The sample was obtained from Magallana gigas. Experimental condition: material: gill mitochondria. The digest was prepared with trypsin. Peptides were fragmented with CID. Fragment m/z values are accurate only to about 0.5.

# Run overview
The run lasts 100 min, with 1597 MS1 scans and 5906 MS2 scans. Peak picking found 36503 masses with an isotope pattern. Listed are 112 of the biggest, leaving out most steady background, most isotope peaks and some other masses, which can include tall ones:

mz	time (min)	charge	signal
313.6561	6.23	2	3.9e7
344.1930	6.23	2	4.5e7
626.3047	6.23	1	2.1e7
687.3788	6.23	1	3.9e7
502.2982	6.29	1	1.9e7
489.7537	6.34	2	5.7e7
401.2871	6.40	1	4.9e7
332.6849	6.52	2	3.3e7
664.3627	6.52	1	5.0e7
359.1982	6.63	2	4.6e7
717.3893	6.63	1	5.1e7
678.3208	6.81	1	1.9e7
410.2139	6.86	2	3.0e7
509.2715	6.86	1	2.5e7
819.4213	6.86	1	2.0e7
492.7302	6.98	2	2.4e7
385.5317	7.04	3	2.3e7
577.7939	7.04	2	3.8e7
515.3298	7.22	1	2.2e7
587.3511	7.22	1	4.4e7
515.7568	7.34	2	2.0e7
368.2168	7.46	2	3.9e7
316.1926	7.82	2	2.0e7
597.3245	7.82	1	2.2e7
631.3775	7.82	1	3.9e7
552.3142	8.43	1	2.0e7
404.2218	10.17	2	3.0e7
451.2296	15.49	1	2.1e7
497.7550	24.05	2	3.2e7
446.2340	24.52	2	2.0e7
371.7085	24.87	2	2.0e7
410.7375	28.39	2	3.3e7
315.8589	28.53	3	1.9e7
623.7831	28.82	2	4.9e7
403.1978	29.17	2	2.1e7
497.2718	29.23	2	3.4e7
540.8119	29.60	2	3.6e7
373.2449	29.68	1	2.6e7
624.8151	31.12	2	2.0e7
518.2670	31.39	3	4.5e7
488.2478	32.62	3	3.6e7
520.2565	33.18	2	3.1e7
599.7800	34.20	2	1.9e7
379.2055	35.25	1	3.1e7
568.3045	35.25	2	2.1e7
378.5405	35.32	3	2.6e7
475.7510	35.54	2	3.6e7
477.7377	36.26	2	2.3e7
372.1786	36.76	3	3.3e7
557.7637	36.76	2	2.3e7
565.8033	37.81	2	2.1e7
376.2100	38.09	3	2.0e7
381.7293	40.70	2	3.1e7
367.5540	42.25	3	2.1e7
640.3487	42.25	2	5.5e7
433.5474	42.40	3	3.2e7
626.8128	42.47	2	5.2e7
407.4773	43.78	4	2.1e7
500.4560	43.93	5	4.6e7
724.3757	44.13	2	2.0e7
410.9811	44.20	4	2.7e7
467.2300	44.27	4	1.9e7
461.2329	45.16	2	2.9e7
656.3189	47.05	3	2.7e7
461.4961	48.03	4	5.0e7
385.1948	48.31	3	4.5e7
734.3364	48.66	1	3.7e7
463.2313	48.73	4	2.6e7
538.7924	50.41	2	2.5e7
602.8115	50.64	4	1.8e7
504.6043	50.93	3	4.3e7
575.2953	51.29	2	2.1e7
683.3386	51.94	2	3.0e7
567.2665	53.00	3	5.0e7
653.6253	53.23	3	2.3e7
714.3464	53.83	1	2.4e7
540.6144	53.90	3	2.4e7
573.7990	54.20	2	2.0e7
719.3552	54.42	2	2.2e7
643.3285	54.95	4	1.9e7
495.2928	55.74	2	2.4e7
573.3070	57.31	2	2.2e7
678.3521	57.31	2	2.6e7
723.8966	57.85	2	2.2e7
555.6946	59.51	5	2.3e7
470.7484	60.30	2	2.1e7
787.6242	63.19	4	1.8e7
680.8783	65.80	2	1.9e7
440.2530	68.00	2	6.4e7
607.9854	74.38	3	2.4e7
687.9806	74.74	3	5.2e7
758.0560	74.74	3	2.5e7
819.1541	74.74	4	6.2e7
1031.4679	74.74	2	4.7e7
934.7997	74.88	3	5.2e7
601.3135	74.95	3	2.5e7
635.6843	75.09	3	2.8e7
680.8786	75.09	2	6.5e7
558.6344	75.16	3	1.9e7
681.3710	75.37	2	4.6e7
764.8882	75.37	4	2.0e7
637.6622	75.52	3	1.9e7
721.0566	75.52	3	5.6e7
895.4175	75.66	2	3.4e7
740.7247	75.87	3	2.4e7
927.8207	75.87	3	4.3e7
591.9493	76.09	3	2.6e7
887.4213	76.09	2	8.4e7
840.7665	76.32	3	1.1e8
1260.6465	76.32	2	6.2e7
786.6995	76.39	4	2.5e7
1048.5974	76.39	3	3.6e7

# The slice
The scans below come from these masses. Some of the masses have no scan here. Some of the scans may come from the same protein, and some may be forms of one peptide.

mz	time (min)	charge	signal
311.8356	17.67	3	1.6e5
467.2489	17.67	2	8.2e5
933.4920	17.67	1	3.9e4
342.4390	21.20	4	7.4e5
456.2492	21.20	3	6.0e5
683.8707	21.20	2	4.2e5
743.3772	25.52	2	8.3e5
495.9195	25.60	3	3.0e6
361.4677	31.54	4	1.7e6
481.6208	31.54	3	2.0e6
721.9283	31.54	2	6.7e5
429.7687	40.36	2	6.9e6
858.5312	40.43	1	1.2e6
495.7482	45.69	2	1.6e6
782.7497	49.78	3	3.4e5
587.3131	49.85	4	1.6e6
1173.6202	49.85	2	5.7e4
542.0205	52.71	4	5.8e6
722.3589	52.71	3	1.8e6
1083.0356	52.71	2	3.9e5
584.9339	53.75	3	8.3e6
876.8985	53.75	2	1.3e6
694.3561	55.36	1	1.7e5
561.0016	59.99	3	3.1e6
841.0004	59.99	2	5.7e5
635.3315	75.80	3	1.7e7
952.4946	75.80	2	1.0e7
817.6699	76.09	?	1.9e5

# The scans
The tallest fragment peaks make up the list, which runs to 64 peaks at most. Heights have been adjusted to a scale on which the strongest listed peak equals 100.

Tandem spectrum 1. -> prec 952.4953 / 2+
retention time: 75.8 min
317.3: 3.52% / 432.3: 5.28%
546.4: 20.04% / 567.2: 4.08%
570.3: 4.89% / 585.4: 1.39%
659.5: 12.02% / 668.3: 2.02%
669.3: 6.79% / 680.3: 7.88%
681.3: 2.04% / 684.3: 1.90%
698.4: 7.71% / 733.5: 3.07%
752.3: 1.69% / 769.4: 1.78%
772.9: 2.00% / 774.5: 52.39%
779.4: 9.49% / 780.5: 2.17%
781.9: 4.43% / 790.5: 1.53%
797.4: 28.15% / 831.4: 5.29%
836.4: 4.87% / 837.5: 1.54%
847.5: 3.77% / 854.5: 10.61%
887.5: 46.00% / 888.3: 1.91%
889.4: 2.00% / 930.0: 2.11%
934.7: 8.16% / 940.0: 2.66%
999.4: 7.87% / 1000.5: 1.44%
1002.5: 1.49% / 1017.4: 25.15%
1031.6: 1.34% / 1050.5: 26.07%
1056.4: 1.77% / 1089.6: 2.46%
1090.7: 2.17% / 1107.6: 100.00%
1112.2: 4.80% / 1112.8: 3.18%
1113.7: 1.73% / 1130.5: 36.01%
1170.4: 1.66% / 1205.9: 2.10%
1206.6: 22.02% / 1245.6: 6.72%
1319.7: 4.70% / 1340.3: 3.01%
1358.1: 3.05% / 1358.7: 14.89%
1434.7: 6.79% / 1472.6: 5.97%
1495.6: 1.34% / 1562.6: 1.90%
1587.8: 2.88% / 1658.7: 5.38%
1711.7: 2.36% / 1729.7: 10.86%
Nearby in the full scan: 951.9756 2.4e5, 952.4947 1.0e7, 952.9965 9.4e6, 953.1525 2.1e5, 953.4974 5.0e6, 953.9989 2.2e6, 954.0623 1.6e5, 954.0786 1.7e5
Fragment matches:
317.3: y3
432.3: y4
546.4: y5
567.2: b5-18
659.5: y6
680.3: b6-18
698.4: b6
772.9: y14-18(2+)
774.5: y7
779.4: b7-18
781.9: y14(2+)
797.4: b7
831.4: y15(2+)
836.4: b8-18
854.5: b8
887.5: y8
888.3: y8+i
999.4: b9-18
1017.4: b9
1050.5: y9
1089.6: y10-18
1107.6: y10
1130.5: b10
1206.6: y11
1245.6: b11
1319.7: y12
1358.7: b12
1434.7: y13
1472.6: b13
1587.8: b14
1658.7: b15
1711.7: b16-18
1729.7: b16
Possible peptides:
#1 EIVQDLVGYLDINDAAR - 99%

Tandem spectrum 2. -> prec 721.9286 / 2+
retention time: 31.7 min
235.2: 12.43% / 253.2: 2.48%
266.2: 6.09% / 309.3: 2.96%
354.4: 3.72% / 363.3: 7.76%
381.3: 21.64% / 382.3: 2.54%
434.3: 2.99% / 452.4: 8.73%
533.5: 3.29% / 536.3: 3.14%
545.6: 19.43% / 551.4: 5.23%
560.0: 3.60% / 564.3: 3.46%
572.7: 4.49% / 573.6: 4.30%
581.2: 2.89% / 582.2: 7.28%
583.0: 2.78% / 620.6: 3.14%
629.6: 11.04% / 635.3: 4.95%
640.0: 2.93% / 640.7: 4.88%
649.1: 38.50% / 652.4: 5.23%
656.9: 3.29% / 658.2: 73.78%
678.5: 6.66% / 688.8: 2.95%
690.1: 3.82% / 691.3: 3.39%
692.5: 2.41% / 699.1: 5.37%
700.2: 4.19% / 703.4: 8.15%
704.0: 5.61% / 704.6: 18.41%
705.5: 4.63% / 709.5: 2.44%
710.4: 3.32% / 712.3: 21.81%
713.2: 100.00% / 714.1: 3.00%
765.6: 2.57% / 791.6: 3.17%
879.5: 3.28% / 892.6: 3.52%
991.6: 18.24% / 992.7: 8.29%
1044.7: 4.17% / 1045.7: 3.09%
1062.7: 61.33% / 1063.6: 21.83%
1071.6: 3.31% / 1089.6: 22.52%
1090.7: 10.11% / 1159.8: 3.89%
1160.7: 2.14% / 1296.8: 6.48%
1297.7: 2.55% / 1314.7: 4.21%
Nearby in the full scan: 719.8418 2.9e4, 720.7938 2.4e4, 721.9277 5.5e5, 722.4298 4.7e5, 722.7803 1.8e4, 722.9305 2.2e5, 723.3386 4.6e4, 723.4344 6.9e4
Fragment matches:
354.4: b4
363.3: y3-18
381.3: y3
382.3: y3+i
452.4: y4
533.5: y5-18
545.6: y10(2+)
551.4: y5
629.6: y12(2+)
649.1: b13(2+) or y13-18(2+)
652.4: y6
658.2: y13(2+)
678.5: b7
713.2: prec-18(2+)
765.6: y7
791.6: b8
879.5: y8
892.6: b9
991.6: b10
992.7: y9
1044.7: b11-18
1062.7: b11
1063.6: b11+i
1089.6: y10
1090.7: y10+i
1159.8: b12
1314.7: y13
Possible peptides:
#1 KGPAPLNLTVAPHK - 99%

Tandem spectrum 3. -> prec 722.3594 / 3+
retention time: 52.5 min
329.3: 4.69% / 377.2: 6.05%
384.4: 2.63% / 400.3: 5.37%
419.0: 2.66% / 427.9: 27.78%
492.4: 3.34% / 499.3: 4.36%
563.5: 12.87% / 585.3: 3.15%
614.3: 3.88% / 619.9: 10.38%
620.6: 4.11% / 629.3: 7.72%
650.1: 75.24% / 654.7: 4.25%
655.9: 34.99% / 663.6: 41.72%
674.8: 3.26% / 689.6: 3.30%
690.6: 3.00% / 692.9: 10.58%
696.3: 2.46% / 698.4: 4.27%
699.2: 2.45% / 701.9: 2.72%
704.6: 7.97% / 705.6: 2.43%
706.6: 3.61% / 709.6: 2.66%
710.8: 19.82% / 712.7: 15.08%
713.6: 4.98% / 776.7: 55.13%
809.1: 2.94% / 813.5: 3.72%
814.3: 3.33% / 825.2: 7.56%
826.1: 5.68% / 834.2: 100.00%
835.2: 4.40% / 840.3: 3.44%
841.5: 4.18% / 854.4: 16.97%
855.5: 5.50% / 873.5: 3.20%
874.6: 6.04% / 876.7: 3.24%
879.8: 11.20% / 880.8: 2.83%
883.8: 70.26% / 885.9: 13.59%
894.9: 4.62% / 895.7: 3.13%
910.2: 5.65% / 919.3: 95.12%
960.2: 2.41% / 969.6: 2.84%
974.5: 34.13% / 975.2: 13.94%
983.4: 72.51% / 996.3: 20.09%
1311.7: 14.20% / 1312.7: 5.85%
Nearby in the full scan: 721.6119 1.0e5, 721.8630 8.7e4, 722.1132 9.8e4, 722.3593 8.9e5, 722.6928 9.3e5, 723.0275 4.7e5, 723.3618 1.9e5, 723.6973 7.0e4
Fragment matches:
329.3: b3
377.2: y3
400.3: b4
427.9: y7(2+)
492.4: y4
499.3: b5
563.5: y9(2+)
614.3: b6
619.9: y10(2+)
629.3: y5
655.9: y17(3+)
663.6: y11(2+)
692.9: y18-18(3+)
710.8: y12-18(2+)
776.7: y13(2+)
834.2: y14(2+)
840.3: b8
854.4: y7
855.5: y7+i
883.8: y15(2+)
885.9: b16-18(2+)
894.9: b16(2+)
919.3: y16(2+)
969.6: y8
983.4: y17(2+)
996.3: b18(2+)
1311.7: b12
1312.7: b12+i
Possible peptides:
#1 AEQAVDLLSLRDPQHDSDR - 99%

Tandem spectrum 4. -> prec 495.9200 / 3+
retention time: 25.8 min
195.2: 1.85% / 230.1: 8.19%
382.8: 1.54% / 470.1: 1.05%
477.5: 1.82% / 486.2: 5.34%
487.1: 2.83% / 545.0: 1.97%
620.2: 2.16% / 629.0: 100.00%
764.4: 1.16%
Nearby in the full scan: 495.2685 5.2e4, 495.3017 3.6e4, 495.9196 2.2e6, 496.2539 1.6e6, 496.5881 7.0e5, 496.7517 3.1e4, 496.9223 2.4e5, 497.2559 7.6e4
Fragment matches:
230.1: b2
629.0: y12(2+)
764.4: y7
Possible peptides:
#1 TQPAPNLPDGPNHK - 60%

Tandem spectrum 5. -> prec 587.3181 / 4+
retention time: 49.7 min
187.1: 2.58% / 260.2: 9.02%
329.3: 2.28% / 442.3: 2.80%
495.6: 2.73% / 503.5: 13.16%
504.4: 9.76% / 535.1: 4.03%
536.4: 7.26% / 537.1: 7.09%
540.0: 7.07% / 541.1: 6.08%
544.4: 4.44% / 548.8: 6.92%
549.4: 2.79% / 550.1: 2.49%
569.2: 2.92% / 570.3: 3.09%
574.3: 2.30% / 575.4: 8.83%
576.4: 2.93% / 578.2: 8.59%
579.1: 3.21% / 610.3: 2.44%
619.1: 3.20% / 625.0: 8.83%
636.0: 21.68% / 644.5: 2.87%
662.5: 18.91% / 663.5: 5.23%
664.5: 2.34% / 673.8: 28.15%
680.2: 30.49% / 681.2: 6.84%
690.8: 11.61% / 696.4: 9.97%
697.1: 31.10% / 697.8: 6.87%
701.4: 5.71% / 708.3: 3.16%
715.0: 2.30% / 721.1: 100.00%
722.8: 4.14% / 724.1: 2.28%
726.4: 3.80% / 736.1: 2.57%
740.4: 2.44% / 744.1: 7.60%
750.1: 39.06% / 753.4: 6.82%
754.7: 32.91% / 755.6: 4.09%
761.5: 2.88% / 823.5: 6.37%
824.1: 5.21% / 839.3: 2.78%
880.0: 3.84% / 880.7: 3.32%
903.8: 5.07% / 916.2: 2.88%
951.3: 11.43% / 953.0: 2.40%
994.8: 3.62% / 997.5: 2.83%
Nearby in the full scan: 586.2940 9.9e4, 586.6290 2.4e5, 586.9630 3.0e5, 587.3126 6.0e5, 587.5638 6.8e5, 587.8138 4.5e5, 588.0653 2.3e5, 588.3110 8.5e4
Fragment matches:
187.1: b2
260.2: y2
329.3: b4
442.3: b5
636.0: y17(3+)
662.5: y11(2+)
673.8: y18(3+)
696.4: b20(3+)
697.1: y19(3+) or y12-18(2+)
721.1: y20(3+)
726.4: b8
750.1: y21(3+)
754.7: y13(2+)
953.0: y17(2+)
Possible peptides:
#1 VSAAIVNALPSHDPDEINKDIK - 90%

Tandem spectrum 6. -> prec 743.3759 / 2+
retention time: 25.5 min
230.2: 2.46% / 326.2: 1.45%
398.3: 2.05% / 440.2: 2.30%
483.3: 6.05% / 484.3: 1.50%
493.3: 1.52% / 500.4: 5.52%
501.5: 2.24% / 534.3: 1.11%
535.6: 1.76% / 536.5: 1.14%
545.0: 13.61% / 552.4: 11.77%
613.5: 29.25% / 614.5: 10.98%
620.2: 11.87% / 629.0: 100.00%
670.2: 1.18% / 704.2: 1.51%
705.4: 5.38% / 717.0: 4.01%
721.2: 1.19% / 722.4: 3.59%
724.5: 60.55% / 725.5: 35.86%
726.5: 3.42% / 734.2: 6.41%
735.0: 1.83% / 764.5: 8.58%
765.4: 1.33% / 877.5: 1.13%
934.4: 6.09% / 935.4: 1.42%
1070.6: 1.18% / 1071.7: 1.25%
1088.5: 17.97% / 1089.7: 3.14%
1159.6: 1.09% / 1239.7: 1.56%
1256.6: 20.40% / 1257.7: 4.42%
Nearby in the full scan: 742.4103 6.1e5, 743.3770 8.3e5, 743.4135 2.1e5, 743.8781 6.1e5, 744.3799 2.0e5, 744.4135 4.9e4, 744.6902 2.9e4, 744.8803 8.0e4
Fragment matches:
230.2: b2
534.3: y5-18
545.0: y10(2+)
552.4: y5
629.0: y12(2+)
705.4: b7-17
722.4: b7
764.5: y7
765.4: y7+i
934.4: b9
935.4: b9+i
1088.5: y10 or b11
1256.6: y12
1257.7: y12+i
Possible peptides:
#1 TQPAPNLPDGPNHK - 99%

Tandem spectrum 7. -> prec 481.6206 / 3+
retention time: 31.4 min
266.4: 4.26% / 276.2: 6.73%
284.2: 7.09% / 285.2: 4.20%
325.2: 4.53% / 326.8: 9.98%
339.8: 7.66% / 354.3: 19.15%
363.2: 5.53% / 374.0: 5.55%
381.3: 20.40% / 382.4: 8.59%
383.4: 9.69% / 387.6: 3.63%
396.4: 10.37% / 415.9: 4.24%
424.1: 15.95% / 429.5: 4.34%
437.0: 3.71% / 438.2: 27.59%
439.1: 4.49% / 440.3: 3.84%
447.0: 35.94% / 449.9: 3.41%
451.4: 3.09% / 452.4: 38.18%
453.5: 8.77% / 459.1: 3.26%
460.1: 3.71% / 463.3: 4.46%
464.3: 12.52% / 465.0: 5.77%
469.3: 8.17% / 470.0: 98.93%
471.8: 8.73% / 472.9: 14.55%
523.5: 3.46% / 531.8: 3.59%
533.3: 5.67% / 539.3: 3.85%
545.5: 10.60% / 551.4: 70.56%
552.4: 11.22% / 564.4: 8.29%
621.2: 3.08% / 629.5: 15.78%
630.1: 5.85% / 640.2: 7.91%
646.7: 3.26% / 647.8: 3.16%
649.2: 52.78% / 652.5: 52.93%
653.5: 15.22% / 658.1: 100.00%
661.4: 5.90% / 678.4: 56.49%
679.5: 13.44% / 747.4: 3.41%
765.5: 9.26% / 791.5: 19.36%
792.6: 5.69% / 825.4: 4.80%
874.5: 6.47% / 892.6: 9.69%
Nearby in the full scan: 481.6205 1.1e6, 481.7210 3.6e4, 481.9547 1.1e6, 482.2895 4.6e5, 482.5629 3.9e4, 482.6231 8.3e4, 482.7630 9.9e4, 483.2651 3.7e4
The same neutral mass as scan 2, at another charge and at about the same time. Recurring here: scan 2's y3, y4, y5, y6, y7, y10(2+), y12(2+) and y13(2+).
Fragment matches:
276.2: y5(2+)
284.2: y2
326.8: y6(2+)
339.8: b7(2+)
354.3: b4
381.3: y3
383.4: y7(2+)
396.4: b8(2+)
440.3: y8(2+)
447.0: b9(2+)
451.4: b5
452.4: y4
453.5: y4+i
533.3: y5-18
545.5: y10(2+)
551.4: y5
552.4: y5+i
564.4: b6
629.5: y12(2+)
649.2: b13(2+)
652.5: y6
653.5: y6+i
658.1: y13(2+)
678.4: b7
679.5: b7+i
765.5: y7
791.5: b8
792.6: b8+i
874.5: b9-18
892.6: b9
Possible peptides:
#1 KGPAPLNLTVAPHK - 99%

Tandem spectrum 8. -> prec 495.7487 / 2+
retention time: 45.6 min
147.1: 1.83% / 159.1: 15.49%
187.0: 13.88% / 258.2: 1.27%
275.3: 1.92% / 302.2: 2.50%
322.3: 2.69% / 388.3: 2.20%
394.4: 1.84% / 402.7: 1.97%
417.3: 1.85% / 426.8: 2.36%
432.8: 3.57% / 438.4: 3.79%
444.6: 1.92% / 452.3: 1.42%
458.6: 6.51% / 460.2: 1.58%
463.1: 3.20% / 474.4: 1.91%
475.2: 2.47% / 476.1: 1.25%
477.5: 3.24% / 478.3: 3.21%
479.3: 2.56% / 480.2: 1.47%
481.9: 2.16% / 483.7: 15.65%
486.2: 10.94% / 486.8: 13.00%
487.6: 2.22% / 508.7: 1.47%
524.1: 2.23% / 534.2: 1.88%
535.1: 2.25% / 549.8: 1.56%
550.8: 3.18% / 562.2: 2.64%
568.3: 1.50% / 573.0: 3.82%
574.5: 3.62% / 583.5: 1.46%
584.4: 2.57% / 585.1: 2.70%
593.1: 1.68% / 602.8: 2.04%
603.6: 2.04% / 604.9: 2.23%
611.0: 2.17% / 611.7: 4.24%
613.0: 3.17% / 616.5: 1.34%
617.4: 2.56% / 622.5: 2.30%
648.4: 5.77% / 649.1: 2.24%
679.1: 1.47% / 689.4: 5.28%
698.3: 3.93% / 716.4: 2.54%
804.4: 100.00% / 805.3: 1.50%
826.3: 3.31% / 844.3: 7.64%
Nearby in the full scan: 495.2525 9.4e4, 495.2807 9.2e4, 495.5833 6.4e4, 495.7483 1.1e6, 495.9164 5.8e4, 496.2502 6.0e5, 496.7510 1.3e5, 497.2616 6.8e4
Fragment matches:
187.0: b2
302.2: b3
388.3: y3
486.8: prec-18(2+)
574.5: y4
689.4: y5
698.3: b6-18
716.4: b6
804.4: y6
805.3: y6+i
826.3: b7-18
844.3: b7
Possible peptides:
#1 SVDDWIQK - 99%

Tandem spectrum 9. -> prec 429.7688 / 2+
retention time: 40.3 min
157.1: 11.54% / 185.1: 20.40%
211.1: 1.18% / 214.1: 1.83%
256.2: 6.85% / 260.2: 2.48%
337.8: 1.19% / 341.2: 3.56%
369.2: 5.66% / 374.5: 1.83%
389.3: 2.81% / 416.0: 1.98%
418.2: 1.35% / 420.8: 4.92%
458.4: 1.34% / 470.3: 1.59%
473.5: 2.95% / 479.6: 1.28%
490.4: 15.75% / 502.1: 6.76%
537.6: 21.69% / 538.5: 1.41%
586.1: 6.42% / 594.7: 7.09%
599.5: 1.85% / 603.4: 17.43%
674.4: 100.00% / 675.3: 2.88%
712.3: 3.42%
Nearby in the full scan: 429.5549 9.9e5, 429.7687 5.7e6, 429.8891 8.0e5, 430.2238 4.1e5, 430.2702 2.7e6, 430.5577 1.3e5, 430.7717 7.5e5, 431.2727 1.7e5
Fragment matches:
157.1: a2
185.1: b2
256.2: b3
260.2: y2
369.2: b4
389.3: y3
420.8: prec-18(2+)
490.4: y4
603.4: y5
674.4: y6
675.3: y6+i
Possible peptides:
#1 ALAITEIK - 99%

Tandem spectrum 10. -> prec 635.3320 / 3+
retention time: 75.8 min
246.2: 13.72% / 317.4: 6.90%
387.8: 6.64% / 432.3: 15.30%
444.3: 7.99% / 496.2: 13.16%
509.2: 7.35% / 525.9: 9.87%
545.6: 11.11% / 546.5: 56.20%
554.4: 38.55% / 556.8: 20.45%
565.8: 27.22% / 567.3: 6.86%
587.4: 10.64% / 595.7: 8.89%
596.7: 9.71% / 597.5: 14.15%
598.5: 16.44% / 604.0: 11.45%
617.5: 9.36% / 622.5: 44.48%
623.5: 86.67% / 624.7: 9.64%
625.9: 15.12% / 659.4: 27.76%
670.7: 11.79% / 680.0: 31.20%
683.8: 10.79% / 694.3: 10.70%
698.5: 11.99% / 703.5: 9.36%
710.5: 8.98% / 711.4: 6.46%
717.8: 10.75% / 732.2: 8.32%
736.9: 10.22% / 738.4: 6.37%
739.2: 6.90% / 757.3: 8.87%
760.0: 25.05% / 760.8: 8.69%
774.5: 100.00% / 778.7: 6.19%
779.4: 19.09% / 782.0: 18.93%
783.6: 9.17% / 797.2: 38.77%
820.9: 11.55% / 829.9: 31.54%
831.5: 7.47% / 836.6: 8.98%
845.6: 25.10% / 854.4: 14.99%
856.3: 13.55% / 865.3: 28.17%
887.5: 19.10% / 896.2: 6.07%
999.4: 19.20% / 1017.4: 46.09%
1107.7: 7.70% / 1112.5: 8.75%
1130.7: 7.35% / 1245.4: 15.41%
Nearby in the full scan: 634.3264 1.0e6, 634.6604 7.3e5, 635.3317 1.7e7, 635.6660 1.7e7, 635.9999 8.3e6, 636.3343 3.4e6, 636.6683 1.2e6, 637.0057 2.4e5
Same neutral mass as scan 1, at another charge and at about the same time. Shared peaks include that scan's y4, y5, y6, y7, y8, y10, y14(2+) and y15(2+).
Fragment matches:
246.2: y2
317.4: y3
387.8: y7(2+)
432.3: y4
444.3: y8(2+)
509.2: b9(2+)
525.9: y9(2+)
546.5: y5
554.4: y10(2+)
565.8: b10(2+)
567.3: b5-18
604.0: y11(2+)
623.5: b11(2+)
659.4: y6
680.0: b12(2+)
698.5: b6
717.8: y13(2+)
736.9: b13(2+)
757.3: y7-17
774.5: y7
779.4: b7-18
782.0: y14(2+)
797.2: b7
820.9: b15-18(2+)
829.9: b15(2+)
831.5: y15(2+)
854.4: b8
887.5: y8
1017.4: b9
1107.7: y10
1130.7: b10
Possible peptides:
#1 EIVQDLVGYLDINDAAR - 99%

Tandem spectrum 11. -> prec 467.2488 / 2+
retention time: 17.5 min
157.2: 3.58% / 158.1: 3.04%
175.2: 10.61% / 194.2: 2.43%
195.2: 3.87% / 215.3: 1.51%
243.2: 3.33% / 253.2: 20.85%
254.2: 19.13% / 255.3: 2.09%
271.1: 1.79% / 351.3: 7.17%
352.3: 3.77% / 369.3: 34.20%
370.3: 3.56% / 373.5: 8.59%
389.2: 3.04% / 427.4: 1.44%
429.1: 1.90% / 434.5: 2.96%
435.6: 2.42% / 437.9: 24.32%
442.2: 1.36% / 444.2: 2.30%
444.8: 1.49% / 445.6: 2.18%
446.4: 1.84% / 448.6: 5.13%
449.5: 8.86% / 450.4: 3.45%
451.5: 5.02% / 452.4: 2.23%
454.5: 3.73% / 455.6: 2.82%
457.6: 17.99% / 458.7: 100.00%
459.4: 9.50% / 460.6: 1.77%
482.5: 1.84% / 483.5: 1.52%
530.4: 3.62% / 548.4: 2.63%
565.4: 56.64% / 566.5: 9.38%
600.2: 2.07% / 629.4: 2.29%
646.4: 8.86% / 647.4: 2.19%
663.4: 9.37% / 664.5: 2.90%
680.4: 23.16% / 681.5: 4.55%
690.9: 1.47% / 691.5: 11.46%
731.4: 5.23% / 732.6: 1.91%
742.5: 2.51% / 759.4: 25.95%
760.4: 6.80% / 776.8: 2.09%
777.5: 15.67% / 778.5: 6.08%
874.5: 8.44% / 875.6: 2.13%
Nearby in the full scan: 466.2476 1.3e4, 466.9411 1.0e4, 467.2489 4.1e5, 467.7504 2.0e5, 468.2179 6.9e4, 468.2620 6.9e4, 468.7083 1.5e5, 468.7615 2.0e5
Fragment matches:
157.2: y1-18
175.2: y1
254.2: b2
351.3: b3-18
369.3: b3
370.3: b3+i
389.2: y6(2+)
458.7: prec-18(2+)
548.4: y4-17
565.4: y4
566.5: y4+i
629.4: b5-17
646.4: b5
647.4: b5+i
663.4: y5-17
664.5: y5-17+i
680.4: y5
681.5: y5+i
731.4: a6
759.4: b6
777.5: y6
778.5: y6+i
Possible peptides:
#1 RPDNYLR - 99%

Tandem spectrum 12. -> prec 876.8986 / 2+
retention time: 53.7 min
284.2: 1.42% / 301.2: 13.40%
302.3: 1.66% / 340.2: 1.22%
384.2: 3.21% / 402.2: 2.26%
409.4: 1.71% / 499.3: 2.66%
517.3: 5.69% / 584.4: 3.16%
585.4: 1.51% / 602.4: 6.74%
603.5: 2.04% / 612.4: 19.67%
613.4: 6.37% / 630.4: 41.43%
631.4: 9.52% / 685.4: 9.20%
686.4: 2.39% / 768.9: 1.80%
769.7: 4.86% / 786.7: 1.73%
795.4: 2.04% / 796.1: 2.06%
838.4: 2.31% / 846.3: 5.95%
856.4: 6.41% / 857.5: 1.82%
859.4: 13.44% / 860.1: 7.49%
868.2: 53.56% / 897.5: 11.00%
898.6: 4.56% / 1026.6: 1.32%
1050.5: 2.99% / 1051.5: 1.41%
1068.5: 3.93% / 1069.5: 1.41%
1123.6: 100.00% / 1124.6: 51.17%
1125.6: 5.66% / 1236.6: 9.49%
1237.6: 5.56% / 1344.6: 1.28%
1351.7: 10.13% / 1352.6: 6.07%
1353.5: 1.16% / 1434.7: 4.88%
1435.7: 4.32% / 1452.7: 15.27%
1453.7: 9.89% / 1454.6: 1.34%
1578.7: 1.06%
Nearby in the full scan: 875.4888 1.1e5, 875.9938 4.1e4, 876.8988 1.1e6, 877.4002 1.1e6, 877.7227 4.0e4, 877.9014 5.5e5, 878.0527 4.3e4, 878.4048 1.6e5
Fragment matches:
301.2: b2
384.2: b3-18
402.2: b3
409.4: y3
499.3: b4-18
517.3: b4
602.4: a5
612.4: b5-18
630.4: b5
631.4: b5+i
685.4: y5
686.4: y5+i
795.4: y13(2+)
838.4: b7-18
856.4: b7
857.5: b7+i
868.2: prec-18(2+)
897.5: y7
898.6: y7+i
1050.5: b9-18
1068.5: b9
1069.5: b9+i
1123.6: y9
1124.6: y9+i
1236.6: y10
1237.6: y10+i
1344.6: b11
1351.7: y11
1352.6: y11+i
1434.7: y12-18
1452.7: y12
1453.7: y12+i
1578.7: b13
Possible peptides:
#1 YHTDIPEPDFEAYR - 99%

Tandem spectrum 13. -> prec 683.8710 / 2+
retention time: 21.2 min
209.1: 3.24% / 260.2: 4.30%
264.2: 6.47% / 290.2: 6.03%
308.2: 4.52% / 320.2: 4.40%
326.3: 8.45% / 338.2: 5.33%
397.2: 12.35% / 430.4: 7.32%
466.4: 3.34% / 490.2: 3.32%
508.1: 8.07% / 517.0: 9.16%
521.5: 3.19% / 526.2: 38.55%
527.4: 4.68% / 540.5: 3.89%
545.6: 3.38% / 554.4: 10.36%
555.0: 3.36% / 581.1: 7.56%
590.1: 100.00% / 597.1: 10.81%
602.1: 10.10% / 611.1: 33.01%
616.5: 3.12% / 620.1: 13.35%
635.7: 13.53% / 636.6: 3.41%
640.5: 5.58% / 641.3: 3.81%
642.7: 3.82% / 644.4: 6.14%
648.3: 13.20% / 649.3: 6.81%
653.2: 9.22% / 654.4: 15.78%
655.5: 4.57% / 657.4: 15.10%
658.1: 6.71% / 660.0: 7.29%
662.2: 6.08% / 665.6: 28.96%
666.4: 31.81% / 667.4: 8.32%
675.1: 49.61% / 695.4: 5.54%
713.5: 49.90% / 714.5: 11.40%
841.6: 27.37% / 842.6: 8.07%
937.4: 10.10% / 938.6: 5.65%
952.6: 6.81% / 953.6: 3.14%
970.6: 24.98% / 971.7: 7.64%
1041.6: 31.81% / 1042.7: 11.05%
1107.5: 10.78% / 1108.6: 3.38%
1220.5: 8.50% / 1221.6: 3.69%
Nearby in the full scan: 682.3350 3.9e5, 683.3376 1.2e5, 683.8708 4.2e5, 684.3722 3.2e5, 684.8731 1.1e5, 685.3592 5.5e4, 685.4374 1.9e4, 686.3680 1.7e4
Fragment matches:
260.2: y2
308.2: b3-18
326.3: b3
397.2: b4
430.4: y4
521.5: y10(2+)
526.2: b5
527.4: b5+i
554.4: b11(2+)
590.1: y11(2+)
611.1: b12(2+)
616.5: y6
640.5: y12(2+)
654.4: b6
655.5: b6+i
675.1: prec-18(2+)
695.4: y7-18
713.5: y7
714.5: y7+i
841.6: y8
842.6: y8+i
937.4: b9
938.6: b9+i
952.6: y9-18
970.6: y9
971.7: y9+i
1041.6: y10
1042.7: y10+i
1107.5: b11
1108.6: b11+i
1220.5: b12
1221.6: b12+i
Possible peptides:
#1 STHAEKPGEGILK - 99%

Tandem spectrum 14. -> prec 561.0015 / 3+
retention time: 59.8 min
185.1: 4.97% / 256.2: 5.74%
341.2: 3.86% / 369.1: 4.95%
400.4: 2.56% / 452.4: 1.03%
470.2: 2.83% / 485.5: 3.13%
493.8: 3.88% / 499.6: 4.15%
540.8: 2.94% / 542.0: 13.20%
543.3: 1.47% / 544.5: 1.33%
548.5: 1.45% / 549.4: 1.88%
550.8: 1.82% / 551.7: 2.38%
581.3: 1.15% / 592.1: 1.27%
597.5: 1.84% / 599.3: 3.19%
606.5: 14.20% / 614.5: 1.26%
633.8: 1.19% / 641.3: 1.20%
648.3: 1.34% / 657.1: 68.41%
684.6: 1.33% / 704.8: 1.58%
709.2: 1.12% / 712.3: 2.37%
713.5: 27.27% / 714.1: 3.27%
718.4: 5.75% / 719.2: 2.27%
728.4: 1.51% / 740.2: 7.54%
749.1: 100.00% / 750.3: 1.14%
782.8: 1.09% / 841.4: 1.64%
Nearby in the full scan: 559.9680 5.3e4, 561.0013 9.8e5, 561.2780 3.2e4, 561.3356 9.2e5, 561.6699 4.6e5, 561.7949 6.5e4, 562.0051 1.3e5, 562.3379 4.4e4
Against scan 9, the neutral mass is about 822.46 Da heavier. Recurring here: that scan's b2, b3 and b4.
Fragment matches:
185.1: b2
256.2: b3
369.1: b4
400.4: y4
470.2: b5
485.5: y9(2+)
542.0: y10(2+)
599.3: b6
606.5: y11(2+)
657.1: y12(2+)
712.3: b7
713.5: y13(2+)
749.1: y14(2+)
Possible peptides:
#1 ALAITEIKLNDVPVGK - 99%

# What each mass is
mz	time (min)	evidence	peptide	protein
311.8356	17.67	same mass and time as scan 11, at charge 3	RPDNYLR	NADH dehydrogenase [ubiquinone] 1 alpha subcomplex subunit 7 (A0A8W8K8P3)
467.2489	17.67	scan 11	RPDNYLR	NADH dehydrogenase [ubiquinone] 1 alpha subcomplex subunit 7 (A0A8W8K8P3)
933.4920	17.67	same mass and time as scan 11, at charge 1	RPDNYLR	NADH dehydrogenase [ubiquinone] 1 alpha subcomplex subunit 7 (A0A8W8K8P3)
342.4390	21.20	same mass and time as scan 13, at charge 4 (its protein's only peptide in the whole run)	STHAEKPGEGILK	UspA domain-containing protein (A0A8W8LV17) (rests on one peptide)
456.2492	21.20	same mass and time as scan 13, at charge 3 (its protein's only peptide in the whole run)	STHAEKPGEGILK	UspA domain-containing protein (A0A8W8LV17) (rests on one peptide)
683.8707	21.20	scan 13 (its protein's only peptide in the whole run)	STHAEKPGEGILK	UspA domain-containing protein (A0A8W8LV17) (rests on one peptide)
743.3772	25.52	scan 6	TQPAPNLPDGPNHK	NADH dehydrogenase [ubiquinone] 1 alpha subcomplex subunit 7 (A0A8W8K8P3)
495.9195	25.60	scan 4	TQPAPNLPDGPNHK (uncertain)	NADH dehydrogenase [ubiquinone] 1 alpha subcomplex subunit 7 (A0A8W8K8P3), if the peptide is right
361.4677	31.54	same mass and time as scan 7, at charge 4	KGPAPLNLTVAPHK	Cytochrome b-c1 complex subunit Rieske, mitochondrial (C9WSW8)
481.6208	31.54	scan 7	KGPAPLNLTVAPHK	Cytochrome b-c1 complex subunit Rieske, mitochondrial (C9WSW8)
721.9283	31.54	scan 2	KGPAPLNLTVAPHK	Cytochrome b-c1 complex subunit Rieske, mitochondrial (C9WSW8)
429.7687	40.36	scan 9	ALAITEIK	Cytochrome b-c1 complex subunit Rieske, mitochondrial (C9WSW8)
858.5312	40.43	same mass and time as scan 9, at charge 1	ALAITEIK	Cytochrome b-c1 complex subunit Rieske, mitochondrial (C9WSW8)
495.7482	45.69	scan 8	SVDDWIQK	Sarcoplasmic reticulum histidine-rich calcium-binding protein (K1QK84)
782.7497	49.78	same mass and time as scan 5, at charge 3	VSAAIVNALPSHDPDEINKDIK	Sarcoplasmic reticulum histidine-rich calcium-binding protein (K1QK84)
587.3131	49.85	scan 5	VSAAIVNALPSHDPDEINKDIK	Sarcoplasmic reticulum histidine-rich calcium-binding protein (K1QK84)
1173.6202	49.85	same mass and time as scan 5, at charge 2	VSAAIVNALPSHDPDEINKDIK	Sarcoplasmic reticulum histidine-rich calcium-binding protein (K1QK84)
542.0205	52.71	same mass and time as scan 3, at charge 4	AEQAVDLLSLRDPQHDSDR	Cytochrome b-c1 complex subunit Rieske, mitochondrial (C9WSW8)
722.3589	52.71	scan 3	AEQAVDLLSLRDPQHDSDR	Cytochrome b-c1 complex subunit Rieske, mitochondrial (C9WSW8)
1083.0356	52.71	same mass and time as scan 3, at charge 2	AEQAVDLLSLRDPQHDSDR	Cytochrome b-c1 complex subunit Rieske, mitochondrial (C9WSW8)
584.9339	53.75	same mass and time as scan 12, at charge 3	YHTDIPEPDFEAYR	Cytochrome b-c1 complex subunit Rieske, mitochondrial (C9WSW8)
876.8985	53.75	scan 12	YHTDIPEPDFEAYR	Cytochrome b-c1 complex subunit Rieske, mitochondrial (C9WSW8)
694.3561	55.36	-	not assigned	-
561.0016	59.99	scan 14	ALAITEIKLNDVPVGK	Cytochrome b-c1 complex subunit Rieske, mitochondrial (C9WSW8)
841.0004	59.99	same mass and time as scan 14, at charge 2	ALAITEIKLNDVPVGK	Cytochrome b-c1 complex subunit Rieske, mitochondrial (C9WSW8)
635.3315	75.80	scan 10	EIVQDLVGYLDINDAAR	Cytochrome b-c1 complex subunit Rieske, mitochondrial (C9WSW8)
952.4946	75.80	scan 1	EIVQDLVGYLDINDAAR	Cytochrome b-c1 complex subunit Rieske, mitochondrial (C9WSW8)
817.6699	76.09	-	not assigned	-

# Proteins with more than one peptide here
- Scans 1, 2, 3, 7, 9, 10, 12 and 14: 6 peptides of Cytochrome b-c1 complex subunit Rieske, mitochondrial (C9WSW8, Magallana gigas). These scans cover residues 67-80, 119-151, 174-192 and 240-253 of its 262 residues.
- Scans 5 and 8: 2 peptides of Sarcoplasmic reticulum histidine-rich calcium-binding protein (CGI_10005207, K1QK84, Magallana gigas). These scans cover residues 85-114 of its 119 residues.
- Scans 6 and 11: 2 peptides of NADH dehydrogenase [ubiquinone] 1 alpha subcomplex subunit 7 (A0A8W8K8P3, Magallana gigas). These scans cover residues 22-28 and 37-50 of its 111 residues. Scan 4 may belong here too.